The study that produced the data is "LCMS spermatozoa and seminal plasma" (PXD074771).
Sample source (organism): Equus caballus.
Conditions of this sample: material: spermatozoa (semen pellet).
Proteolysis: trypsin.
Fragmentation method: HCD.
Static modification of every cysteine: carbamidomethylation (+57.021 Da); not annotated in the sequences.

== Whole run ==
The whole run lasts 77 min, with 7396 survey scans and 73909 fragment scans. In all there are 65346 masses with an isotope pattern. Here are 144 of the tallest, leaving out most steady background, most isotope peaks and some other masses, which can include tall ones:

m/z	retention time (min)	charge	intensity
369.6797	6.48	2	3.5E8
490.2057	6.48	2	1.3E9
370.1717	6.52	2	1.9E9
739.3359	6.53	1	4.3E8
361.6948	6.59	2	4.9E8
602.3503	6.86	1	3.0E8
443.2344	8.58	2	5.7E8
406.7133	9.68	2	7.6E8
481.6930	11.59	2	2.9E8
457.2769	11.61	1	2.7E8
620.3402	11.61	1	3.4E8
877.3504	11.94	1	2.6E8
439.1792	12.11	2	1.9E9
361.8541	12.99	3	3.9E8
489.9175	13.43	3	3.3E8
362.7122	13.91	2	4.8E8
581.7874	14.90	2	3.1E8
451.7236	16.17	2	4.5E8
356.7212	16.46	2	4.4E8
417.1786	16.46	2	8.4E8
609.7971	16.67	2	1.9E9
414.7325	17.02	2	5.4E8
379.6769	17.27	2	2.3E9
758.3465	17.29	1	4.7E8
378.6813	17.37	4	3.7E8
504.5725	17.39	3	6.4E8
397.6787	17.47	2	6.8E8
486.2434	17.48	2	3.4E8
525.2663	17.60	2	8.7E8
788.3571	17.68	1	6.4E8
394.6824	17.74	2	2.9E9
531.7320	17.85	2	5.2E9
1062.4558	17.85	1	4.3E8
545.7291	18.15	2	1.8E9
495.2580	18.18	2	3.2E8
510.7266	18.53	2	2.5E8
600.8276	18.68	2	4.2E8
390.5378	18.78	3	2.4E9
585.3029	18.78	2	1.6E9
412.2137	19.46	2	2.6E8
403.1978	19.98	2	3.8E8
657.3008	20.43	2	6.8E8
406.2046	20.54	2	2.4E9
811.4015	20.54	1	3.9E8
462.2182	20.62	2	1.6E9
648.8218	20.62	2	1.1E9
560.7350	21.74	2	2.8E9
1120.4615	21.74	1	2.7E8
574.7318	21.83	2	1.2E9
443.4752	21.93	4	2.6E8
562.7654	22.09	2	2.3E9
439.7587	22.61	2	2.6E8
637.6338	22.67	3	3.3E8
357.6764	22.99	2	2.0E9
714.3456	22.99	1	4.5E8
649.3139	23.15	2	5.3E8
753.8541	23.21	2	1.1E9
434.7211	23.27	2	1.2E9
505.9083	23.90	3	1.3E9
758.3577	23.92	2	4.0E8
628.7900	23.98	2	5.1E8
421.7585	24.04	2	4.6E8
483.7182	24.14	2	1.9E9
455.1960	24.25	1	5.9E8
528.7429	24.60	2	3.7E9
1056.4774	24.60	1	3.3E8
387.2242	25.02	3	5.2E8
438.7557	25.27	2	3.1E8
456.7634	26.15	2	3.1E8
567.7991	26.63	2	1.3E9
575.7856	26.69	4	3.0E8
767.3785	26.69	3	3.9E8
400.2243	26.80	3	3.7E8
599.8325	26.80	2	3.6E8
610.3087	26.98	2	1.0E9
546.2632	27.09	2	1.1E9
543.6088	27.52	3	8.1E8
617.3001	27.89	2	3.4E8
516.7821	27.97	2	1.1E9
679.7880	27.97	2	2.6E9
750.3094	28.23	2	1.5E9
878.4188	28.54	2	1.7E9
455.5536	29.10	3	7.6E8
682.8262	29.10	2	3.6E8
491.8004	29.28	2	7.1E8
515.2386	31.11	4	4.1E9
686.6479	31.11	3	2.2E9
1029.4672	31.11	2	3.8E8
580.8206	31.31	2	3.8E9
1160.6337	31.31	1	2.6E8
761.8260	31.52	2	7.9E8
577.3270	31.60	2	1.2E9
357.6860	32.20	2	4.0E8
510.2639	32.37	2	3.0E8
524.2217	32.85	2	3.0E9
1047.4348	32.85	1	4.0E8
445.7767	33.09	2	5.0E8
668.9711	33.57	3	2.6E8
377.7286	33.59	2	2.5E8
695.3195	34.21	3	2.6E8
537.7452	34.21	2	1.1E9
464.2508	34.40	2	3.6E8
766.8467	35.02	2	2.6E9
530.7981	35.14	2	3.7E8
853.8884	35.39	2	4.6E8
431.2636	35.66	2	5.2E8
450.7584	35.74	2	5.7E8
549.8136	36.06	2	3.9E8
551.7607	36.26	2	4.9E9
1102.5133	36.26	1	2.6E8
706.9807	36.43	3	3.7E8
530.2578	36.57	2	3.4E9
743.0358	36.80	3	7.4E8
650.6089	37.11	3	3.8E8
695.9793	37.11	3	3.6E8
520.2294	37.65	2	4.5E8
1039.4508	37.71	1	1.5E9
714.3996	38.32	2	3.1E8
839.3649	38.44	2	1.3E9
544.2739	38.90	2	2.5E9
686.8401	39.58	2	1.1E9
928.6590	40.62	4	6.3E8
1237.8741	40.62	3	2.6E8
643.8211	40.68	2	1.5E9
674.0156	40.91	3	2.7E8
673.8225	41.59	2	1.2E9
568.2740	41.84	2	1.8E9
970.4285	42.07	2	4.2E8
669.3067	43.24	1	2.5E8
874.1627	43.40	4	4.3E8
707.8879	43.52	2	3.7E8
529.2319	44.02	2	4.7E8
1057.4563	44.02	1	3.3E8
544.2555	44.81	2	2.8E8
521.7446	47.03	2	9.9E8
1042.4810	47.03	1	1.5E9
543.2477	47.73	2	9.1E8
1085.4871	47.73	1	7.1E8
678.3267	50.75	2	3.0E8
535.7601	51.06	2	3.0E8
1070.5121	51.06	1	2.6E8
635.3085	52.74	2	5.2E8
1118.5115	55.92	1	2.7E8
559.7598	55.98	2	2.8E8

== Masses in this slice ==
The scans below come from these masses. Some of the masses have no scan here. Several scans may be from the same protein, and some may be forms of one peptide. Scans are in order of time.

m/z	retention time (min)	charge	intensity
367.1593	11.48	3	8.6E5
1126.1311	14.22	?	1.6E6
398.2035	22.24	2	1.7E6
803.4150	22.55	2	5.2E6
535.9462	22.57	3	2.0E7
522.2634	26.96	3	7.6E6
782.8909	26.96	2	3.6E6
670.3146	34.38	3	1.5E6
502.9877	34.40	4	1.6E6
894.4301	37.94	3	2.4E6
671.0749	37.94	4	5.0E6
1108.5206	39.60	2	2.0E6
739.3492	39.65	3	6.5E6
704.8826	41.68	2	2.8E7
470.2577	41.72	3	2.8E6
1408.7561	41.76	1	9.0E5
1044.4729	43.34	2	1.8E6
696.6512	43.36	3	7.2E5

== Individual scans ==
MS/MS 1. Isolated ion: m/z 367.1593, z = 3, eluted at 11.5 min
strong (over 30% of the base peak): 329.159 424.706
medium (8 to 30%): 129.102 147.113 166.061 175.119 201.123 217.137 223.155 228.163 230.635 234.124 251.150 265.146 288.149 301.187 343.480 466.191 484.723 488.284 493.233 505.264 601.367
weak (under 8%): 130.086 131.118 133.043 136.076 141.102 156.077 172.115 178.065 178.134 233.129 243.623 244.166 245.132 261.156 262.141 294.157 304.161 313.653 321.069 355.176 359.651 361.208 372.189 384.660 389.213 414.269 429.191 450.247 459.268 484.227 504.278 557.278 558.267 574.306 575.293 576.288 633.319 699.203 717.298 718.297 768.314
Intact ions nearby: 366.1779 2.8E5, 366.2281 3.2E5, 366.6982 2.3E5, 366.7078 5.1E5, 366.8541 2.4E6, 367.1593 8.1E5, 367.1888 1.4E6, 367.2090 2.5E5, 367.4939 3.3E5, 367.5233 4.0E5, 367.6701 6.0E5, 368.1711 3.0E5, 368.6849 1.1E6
Fragment assignments: 156.077 is y1 +H; 768.314 is y6; 384.660 is y6^2; 466.191 is y7^2 +Y; 343.480 is y8^3 +P; 141.102 is a2; 304.161 is a3; 133.043 is imm C(cam); 136.076 is imm Y
Peptide call: APYSCHVEH - 0.25 or other - 0.75
Source protein: Zinc-alpha-2-glycoprotein (AZGP1, A0A3Q2I8Y6), if the peptide is right

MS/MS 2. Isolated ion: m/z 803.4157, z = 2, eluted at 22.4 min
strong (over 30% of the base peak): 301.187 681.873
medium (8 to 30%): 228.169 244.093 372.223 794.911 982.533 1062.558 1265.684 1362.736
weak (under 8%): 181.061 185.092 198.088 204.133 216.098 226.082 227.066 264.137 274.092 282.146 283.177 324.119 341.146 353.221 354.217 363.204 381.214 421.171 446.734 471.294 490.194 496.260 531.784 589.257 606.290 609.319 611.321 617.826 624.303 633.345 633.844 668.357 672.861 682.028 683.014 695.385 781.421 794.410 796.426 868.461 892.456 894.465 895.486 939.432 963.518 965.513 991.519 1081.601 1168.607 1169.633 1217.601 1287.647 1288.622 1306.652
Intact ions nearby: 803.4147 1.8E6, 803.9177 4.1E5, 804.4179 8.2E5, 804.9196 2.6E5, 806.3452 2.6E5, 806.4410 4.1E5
Fragment assignments: 204.133 is y2 +GK; 301.187 is y3 +P; 372.223 is y4 +A; 471.294 is y5 +V; 695.385 is y7 +SH; 796.426 is y8 +T; 982.533 is y10 +SV; 1081.601 is y11 +V; 1265.684 is y13 +PS; 633.345 is y13^2; 1362.736 is y14 +P; 681.873 is y14^2; 244.093 is b2 +QD; 341.146 is b3 +P; 624.303 is b6 +PSV; 283.177 is y3-H2O; 965.513 is y10-NH3; 672.861 is y14-H2O^2; 226.082 is b2-H2O; 227.066 is b2-NH3; 324.119 is b3-NH3; 421.171 is b4-NH3; 606.290 is b6-H2O; 1288.622 is b13-NH3; 216.098 is a2; 794.410 is p-H2O^2; 794.911 is p-NH3^2; 185.092 is int. PS; 264.137 is int. PPS-H2O; 282.146 is int. PPS; 381.214 is int. PPSV; 633.844 is y13^2 iso1
Peptide call: QDPPSVSVTSHVAPGK - 0.99
Source protein: Zinc-alpha-2-glycoprotein (AZGP1, A0A3Q2I8Y6)

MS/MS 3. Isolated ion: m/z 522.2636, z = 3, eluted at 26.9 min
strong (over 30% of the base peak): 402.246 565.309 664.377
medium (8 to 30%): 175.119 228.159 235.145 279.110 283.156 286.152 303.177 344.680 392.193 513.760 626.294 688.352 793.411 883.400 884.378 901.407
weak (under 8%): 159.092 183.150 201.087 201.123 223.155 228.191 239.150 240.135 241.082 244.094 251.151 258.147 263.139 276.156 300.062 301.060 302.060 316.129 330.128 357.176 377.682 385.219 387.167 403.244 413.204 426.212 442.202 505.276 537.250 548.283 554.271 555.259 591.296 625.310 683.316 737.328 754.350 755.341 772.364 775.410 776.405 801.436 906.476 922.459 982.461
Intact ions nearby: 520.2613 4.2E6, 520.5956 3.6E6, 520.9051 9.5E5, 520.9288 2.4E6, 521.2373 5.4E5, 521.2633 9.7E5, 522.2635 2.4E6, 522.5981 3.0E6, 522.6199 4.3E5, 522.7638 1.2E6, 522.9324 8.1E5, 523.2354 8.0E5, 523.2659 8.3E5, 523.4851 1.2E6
Fragment assignments: 175.119 is y1 +R; 303.177 is y2 +Q; 402.246 is y3 +V; 565.309 is y4 +Y; 283.156 is y4^2; 664.377 is y5 +V; 793.411 is y6 +E; 922.459 is y7 +E; 772.364 is b6; 901.407 is b7 +E; 286.152 is y2-NH3; 385.219 is y3-NH3; 548.283 is y4-NH3; 775.410 is y6-H2O; 776.405 is y6-NH3; 239.150 is b2-H2O; 240.135 is b2-NH3; 426.212 is b3-NH3; 554.271 is b4-H2O; 555.259 is b4-NH3; 625.310 is b5-H2O; 626.294 is b5-NH3; 754.350 is b6-H2O; 755.341 is b6-NH3; 377.682 is b6-H2O^2; 883.400 is b7-H2O; 884.378 is b7-NH3; 442.202 is b7-H2O^2; 982.461 is b8-H2O; 201.087 is int. EA; 235.145 is int. VY-CO; 263.139 is int. VY; 316.129 is int. WE; 330.128 is int. EAE; 387.167 is int. WEA; 159.092 is imm W
Peptide call: QKWEAEEVYVQR - 0.99
Source protein: Zinc-alpha-2-glycoprotein (AZGP1, A0A3Q2I8Y6)

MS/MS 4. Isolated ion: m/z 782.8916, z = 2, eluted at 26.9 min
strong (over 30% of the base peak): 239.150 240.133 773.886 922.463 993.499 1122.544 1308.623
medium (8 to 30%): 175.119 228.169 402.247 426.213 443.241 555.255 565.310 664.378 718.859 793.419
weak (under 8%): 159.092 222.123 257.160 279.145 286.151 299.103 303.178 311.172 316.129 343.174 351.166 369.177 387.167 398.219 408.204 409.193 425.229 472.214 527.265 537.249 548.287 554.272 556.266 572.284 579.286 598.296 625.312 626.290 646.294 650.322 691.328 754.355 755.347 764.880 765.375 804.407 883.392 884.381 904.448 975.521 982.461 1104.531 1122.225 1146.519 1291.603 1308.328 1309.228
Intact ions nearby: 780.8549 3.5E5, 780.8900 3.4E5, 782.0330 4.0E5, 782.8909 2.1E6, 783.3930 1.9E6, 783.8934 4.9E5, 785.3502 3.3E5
Same neutral mass as scan 3, in a different charge state and at about the same time. Shared peaks include scan 3's y1, y2, y3, y4, y5, y6 and y7.
Fragment assignments: 175.119 is y1 +R; 303.178 is y2 +Q; 402.247 is y3 +V; 565.310 is y4 +Y; 664.378 is y5 +V; 793.419 is y6 +E; 922.463 is y7 +E; 993.499 is y8 +A; 1122.544 is y9 +E; 1308.623 is y10 +W; 718.859 is y11^2 +K; 257.160 is b2 +QK; 443.241 is b3 +W; 572.284 is b4 +E; 286.151 is y2-NH3; 548.287 is y4-NH3; 904.448 is y7-H2O; 1104.531 is y9-H2O; 1291.603 is y10-NH3; 239.150 is b2-H2O; 240.133 is b2-NH3; 425.229 is b3-H2O; 426.213 is b3-NH3; 554.272 is b4-H2O; 555.255 is b4-NH3; 625.312 is b5-H2O; 626.290 is b5-NH3; 754.355 is b6-H2O; 883.392 is b7-H2O; 884.381 is b7-NH3; 982.461 is b8-H2O; 1146.519 is b9-NH3; 773.886 is p-H2O^2; 316.129 is int. WE; 387.167 is int. WEA; 159.092 is imm W
Peptide call: QKWEAEEVYVQR - 0.99
Source protein: Zinc-alpha-2-glycoprotein (AZGP1, A0A3Q2I8Y6)

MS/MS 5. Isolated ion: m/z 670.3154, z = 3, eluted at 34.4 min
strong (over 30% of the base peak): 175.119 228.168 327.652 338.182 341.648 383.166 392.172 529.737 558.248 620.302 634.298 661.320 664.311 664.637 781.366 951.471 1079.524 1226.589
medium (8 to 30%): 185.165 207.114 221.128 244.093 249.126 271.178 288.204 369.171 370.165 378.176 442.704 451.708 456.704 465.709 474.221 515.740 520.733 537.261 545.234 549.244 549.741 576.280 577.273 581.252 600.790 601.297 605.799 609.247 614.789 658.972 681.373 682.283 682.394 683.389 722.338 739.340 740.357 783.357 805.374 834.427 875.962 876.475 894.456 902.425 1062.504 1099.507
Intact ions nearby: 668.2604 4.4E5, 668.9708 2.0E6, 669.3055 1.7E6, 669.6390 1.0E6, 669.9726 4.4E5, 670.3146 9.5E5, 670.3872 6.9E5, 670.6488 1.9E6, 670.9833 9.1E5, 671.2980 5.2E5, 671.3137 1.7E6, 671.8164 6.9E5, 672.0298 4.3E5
Fragment assignments: 175.119 is y1 +R; 288.204 is y2 +L; 577.273 is y4 +CE; 634.298 is y5 +G; 781.366 is y6 +F; 894.456 is y7 +L; 951.471 is y8 +G; 1079.524 is y9 +Q; 1226.589 is y10 +F; 545.234 is b5; 682.283 is b6 +H; 341.648 is b6^2; 392.172 is b7^2 +T; 465.709 is b8^2 +F; 529.737 is b9^2 +Q; 558.248 is b10^2 +G; 614.789 is b11^2 +L; 271.178 is y2-NH3; 1062.504 is y9-NH3; 383.166 is b3-H2O; 456.704 is b8-H2O^2; 520.733 is b9-H2O^2; 549.244 is b10-H2O^2; 549.741 is b10-NH3^2; 664.311 is p-H2O^3; 664.637 is p-NH3^3
Peptide call: DREGSHTFQGLFGCELR - 0.99
Source protein: Zinc-alpha-2-glycoprotein (AZGP1, A0A3Q2I8Y6)

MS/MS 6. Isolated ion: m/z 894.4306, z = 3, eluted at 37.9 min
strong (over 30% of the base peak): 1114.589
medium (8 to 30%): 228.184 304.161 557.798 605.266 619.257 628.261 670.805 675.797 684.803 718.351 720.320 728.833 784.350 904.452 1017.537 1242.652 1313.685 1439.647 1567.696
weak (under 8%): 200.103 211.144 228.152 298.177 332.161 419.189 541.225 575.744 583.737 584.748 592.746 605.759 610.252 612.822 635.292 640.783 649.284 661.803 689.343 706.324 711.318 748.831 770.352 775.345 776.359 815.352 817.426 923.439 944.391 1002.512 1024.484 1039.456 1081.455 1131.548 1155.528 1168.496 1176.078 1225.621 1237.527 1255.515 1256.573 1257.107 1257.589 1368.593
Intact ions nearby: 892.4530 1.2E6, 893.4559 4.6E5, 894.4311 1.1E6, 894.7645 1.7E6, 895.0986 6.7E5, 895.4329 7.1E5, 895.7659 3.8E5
Fragment assignments: 304.161 is y2 +ER; 605.266 is y4 +WD; 718.351 is y5 +L; 817.426 is y6 +V; 904.452 is y7 +S; 1017.537 is y8 +L; 1114.589 is y9 +P; 557.798 is y9^2; 1242.652 is y10 +Q; 1313.685 is y11 +A; 1257.107 is y21^2; 332.161 is b3 +APY; 419.189 is b4 +S; 815.352 is b7 +CHV; 944.391 is b8 +E; 1081.455 is b9 +H; 541.225 is b9^2; 1168.496 is b10 +S; 584.748 is b10^2; 1255.515 is b11 +S; 628.261 is b11^2; 1368.593 is b12 +L; 684.803 is b12^2; 1439.647 is b13 +A; 720.320 is b13^2; 1567.696 is b14 +Q; 784.350 is b14^2; 1225.621 is y10-NH3; 612.822 is y10-H2O^2; 575.744 is b10-H2O^2; 619.257 is b11-H2O^2; 675.797 is b12-H2O^2; 711.318 is b13-H2O^2; 775.345 is b14-H2O^2; 200.103 is int. AQ; 211.144 is int. PL; 298.177 is int. PLS
Peptide call: APYSCHVEHSSLAQPLSVLWDER - 0.99
Source protein: Zinc-alpha-2-glycoprotein (AZGP1, A0A3Q2I8Y6)

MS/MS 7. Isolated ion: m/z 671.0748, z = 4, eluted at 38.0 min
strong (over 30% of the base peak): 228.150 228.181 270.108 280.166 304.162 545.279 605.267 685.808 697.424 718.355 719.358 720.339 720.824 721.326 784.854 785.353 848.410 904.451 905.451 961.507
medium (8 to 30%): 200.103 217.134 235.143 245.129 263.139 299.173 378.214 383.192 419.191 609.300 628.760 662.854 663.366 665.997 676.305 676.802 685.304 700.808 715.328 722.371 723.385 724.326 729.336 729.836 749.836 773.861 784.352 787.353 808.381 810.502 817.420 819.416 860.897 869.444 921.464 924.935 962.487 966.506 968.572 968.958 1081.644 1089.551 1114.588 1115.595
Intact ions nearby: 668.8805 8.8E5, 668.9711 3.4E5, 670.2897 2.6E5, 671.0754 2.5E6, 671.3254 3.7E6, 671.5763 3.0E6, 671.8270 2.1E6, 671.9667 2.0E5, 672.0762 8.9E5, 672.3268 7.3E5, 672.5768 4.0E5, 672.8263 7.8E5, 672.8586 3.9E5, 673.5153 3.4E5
Same neutral mass as scan 6, at another charge and at about the same time. Recurring here: scan 6's b4, b14^2, y2, y4, y5, y6, y7 and y9.
Fragment assignments: 304.162 is y2 +ER; 605.267 is y4 +WD; 718.355 is y5 +L; 817.420 is y6 +V; 904.451 is y7 +S; 1114.588 is y9 +PL; 869.444 is y15^2; 419.191 is b4; 784.352 is b14^2; 905.451 is y7 iso1; 1115.595 is y9 iso1
Peptide call: APYSCHVEHSSLAQPLSVLWDER - 0.90
Source protein: Zinc-alpha-2-glycoprotein (AZGP1, A0A3Q2I8Y6)

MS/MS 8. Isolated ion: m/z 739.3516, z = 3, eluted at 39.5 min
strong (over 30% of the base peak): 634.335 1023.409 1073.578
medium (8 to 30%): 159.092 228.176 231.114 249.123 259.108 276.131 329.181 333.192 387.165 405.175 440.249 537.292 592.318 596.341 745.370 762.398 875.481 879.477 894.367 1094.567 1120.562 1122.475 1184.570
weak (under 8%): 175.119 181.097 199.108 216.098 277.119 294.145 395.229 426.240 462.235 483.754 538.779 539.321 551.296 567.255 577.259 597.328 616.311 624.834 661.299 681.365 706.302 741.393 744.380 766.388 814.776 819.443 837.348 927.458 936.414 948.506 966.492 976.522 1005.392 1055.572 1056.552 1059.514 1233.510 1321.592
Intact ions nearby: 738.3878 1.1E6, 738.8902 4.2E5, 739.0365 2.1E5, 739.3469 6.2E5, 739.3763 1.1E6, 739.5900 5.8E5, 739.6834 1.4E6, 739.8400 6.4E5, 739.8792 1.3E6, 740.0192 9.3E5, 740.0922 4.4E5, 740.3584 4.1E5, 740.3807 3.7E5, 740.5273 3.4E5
Fragment assignments: 462.235 is y3 +WEK; 577.259 is y4 +D; 706.302 is y5 +E; 837.348 is y6 +M; 894.367 is y7 +G; 1023.409 is y8 +E; 1122.475 is y9 +V; 329.181 is b3 +KAE; 426.240 is b4 +P; 539.321 is b5 +L; 596.341 is b6 +G; 879.477 is b8 +PW; 966.492 is b9 +S; 483.754 is b9^2; 1094.567 is b10 +Q; 597.328 is b11^2 +V; 1005.392 is y8-H2O; 1233.510 is y10-NH3; 948.506 is b9-H2O; 538.779 is b10-H2O^2; 551.296 is int. PLGPW; 159.092 is imm W
Peptide call: KAEPLGPWSQVEGMEDWEK - 0.99
Source protein: Zinc-alpha-2-glycoprotein (AZGP1, A0A3Q2I8Y6)
Probably co-isolated: EFQPTIQPGFWK, charge 2, m/z 739.38; its peaks: 277.119 is b2; 333.192 is y2; 405.175 is b3; 634.335 is y5; 762.398 is y6; 875.481 is y7; 976.522 is y8; 1073.578 is y9

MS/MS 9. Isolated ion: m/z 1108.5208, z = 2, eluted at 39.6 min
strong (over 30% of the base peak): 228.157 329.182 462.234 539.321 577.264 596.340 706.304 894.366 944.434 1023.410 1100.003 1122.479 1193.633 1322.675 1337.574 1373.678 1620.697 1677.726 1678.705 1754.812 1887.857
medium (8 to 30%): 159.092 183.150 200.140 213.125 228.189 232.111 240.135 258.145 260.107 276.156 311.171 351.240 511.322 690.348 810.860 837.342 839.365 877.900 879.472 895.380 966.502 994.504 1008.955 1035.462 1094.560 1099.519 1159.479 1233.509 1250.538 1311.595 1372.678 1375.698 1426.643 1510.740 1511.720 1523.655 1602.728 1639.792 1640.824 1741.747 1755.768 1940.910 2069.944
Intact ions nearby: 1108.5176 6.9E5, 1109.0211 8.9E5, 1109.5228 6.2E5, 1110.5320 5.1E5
Same neutral mass as scan 8, at another charge and at about the same time. Recurring here: scan 8's b10, y3, y4, y5, y6, y7, y8 and y9.
Fragment assignments: 276.156 is y2 +EK; 462.234 is y3 +W; 577.264 is y4 +D; 706.304 is y5 +E; 837.342 is y6 +M; 894.366 is y7 +G; 1023.410 is y8 +E; 1122.479 is y9 +V; 1250.538 is y10 +Q; 1337.574 is y11 +S; 1523.655 is y12 +W; 1620.697 is y13 +P; 810.860 is y13^2; 1677.726 is y14 +G; 839.365 is y14^2; 1887.857 is y16 +PL; 944.434 is y16^2; 1008.955 is y17^2 +E; 200.140 is b2 +KA; 329.182 is b3 +E; 539.321 is b5 +PL; 596.340 is b6 +G; 879.472 is b8 +PW; 966.502 is b9 +S; 1094.560 is b10 +Q; 1193.633 is b11 +V; 1322.675 is b12 +E; 690.348 is b13^2 +G; 1510.740 is b14 +M; 1639.792 is b15 +E; 1754.812 is b16 +D; 877.900 is b16^2; 1940.910 is b17 +W; 2069.944 is b18 +E; 1035.462 is b18^2; 258.145 is y2-H2O; 1233.509 is y10-NH3; 311.171 is b3-H2O; 511.322 is a5; 1099.519 is p-H2O^2; 1100.003 is p-NH3^2; 159.092 is imm W
Peptide call: KAEPLGPWSQVEGMEDWEK - 0.99
Source protein: Zinc-alpha-2-glycoprotein (AZGP1, A0A3Q2I8Y6)

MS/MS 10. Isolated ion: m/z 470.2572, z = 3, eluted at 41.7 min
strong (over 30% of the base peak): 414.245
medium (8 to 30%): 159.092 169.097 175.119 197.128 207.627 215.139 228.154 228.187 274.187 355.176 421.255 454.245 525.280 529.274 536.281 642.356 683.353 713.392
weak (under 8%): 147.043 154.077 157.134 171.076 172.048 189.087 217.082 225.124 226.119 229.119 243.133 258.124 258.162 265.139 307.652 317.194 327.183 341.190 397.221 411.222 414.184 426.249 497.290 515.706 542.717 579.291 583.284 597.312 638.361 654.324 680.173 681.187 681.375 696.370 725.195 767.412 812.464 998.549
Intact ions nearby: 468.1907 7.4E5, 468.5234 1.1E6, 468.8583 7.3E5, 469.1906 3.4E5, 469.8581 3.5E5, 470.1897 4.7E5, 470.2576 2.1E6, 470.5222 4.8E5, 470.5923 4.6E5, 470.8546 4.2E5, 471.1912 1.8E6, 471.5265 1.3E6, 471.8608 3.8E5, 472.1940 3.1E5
Fragment assignments: 175.119 is y1 +R; 317.194 is y3 +AA; 414.245 is y4 +P; 207.627 is y4^2; 529.274 is y5 +D; 265.139 is y5^2; 642.356 is y6 +L; 713.392 is y7 +A; 812.464 is y8 +V; 998.549 is y9 +W; 243.133 is b2 +EI; 411.222 is b4 +PA; 597.312 is b5 +W; 696.370 is b6 +V; 767.412 is b7 +A; 397.221 is y4-NH3; 225.124 is b2-H2O; 579.291 is b5-H2O; 215.139 is a2; 169.097 is int. PA; 229.119 is int. LD; 258.124 is int. AW; 355.176 is int. PAW; 454.245 is int. PAWV; 525.280 is int. PAWVA; 159.092 is imm W
Peptide call: EIPAWVALDPAAR - 0.99
Source protein: Zinc-alpha-2-glycoprotein (AZGP1, A0A3Q2I8Y6)

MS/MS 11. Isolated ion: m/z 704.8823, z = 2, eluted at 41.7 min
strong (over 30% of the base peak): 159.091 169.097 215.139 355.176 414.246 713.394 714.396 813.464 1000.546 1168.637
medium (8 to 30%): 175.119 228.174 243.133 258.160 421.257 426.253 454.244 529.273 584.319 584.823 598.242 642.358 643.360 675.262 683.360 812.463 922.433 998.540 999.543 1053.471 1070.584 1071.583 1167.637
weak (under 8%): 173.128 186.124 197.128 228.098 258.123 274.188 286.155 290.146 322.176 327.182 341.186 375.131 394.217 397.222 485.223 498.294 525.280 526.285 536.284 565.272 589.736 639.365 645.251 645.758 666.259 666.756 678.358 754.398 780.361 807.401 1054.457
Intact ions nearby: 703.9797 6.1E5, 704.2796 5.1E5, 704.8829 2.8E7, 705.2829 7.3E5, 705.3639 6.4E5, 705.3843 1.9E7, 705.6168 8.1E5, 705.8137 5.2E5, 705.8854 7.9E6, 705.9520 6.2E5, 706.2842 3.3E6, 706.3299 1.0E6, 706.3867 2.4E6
Same neutral mass as scan 10, in a different charge state and at about the same time. Shared peaks include scan 10's b2, y1, y4, y5, y6, y7, y8 and y9.
Fragment assignments: 175.119 is y1 +R; 414.246 is y4 +PAA; 529.273 is y5 +D; 642.358 is y6 +L; 713.394 is y7 +A; 812.463 is y8 +V; 998.540 is y9 +W; 243.133 is b2 +EI; 397.222 is y4-NH3; 526.285 is y10-H2O^2; 322.176 is b3-H2O; 678.358 is b6-H2O; 215.139 is a2; 355.176 is int. PAW; 454.244 is int. PAWV; 525.280 is int. PAWVA; 159.091 is imm W
Peptide call: EIPAWVALDPAAR - 0.99
Source protein: Zinc-alpha-2-glycoprotein (AZGP1, A0A3Q2I8Y6)

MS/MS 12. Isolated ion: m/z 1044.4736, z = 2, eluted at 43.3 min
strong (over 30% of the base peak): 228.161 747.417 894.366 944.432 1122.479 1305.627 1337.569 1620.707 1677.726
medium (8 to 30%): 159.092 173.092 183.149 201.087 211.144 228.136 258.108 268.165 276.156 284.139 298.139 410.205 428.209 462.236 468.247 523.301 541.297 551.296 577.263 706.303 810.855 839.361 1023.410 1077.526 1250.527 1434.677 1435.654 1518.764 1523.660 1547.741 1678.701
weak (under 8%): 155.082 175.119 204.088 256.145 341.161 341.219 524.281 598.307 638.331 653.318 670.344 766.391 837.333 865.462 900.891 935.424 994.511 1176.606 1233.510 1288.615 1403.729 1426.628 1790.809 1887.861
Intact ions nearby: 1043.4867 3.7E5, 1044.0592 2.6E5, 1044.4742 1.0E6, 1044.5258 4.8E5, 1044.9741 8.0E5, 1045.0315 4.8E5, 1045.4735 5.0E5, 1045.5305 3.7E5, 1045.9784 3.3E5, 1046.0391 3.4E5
Relative to scan 9, this peptide measures about 128.09 Da lighter. Shared peaks include scan 9's y11, y12, y13, y13^2, y14, y14^2, y16 and y16^2. Moved by the same mass: that scan's b3 to 201.087 (b2 here), b6 to 468.247 (b5 here).
Fragment assignments: 276.156 is y2 +EK; 462.236 is y3 +W; 577.263 is y4 +D; 706.303 is y5 +E; 894.366 is y7 +GM; 1023.410 is y8 +E; 1122.479 is y9 +V; 1250.527 is y10 +Q; 1337.569 is y11 +S; 1523.660 is y12 +W; 1620.707 is y13 +P; 810.855 is y13^2; 1677.726 is y14 +G; 839.361 is y14^2; 1790.809 is y15 +L; 1887.861 is y16 +P; 944.432 is y16^2; 201.087 is b2 +AE; 298.139 is b3 +P; 468.247 is b5 +LG; 1233.510 is y10-NH3; 935.424 is y16-H2O^2; 173.092 is a2; 155.082 is int. GP; 183.149 is int. PL-CO; 211.144 is int. PL; 228.136 is int. QV; 256.145 is int. PW-CO; 268.165 is int. PLG; 284.139 is int. PW; 341.161 is int. GPW; 551.296 is int. PLGPW; 638.331 is int. PLGPWS; 159.092 is imm W
Peptide call: AEPLGPWSQVEGMEDWEK - 0.99
Source protein: Zinc-alpha-2-glycoprotein (AZGP1, A0A3Q2I8Y6)
Probably co-isolated: ADAVTLDGGLVYEAGLHPYK, charge 2, m/z 1045.03; its peaks: 258.108 is b3; 1176.606 is y10; 1403.729 is y13; 1518.764 is y14

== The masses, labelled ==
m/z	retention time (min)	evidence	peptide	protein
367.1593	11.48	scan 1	APYSCHVEH (only a guess)	AZGP1, if the peptide is right
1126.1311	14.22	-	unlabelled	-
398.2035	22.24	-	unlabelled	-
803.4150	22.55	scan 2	QDPPSVSVTSHVAPGK	AZGP1
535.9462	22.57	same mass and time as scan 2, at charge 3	QDPPSVSVTSHVAPGK	AZGP1
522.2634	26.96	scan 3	QKWEAEEVYVQR	AZGP1
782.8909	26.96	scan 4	QKWEAEEVYVQR	AZGP1
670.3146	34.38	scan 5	DREGSHTFQGLFGCELR	AZGP1
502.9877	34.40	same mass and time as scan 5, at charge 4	DREGSHTFQGLFGCELR	AZGP1
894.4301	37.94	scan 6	APYSCHVEHSSLAQPLSVLWDER	AZGP1
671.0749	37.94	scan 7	APYSCHVEHSSLAQPLSVLWDER	AZGP1
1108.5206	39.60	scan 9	KAEPLGPWSQVEGMEDWEK	AZGP1
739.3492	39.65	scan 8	KAEPLGPWSQVEGMEDWEK	AZGP1
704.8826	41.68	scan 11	EIPAWVALDPAAR	AZGP1
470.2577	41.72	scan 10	EIPAWVALDPAAR	AZGP1
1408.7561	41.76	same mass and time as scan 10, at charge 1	EIPAWVALDPAAR	AZGP1
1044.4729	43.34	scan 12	AEPLGPWSQVEGMEDWEK	AZGP1
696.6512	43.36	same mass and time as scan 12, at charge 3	AEPLGPWSQVEGMEDWEK	AZGP1

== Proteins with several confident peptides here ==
- Scans 2, 3, 4, 5, 6, 7, 8, 9, 10, 11 and 12: 7 peptides of Zinc-alpha-2-glycoprotein (AZGP1, A0A3Q2I8Y6). These scans cover residues 92-110, 135-151, 175-187, 191-202, 229-244 and 301-323 of its 337 residues. Scan 1 may belong here too.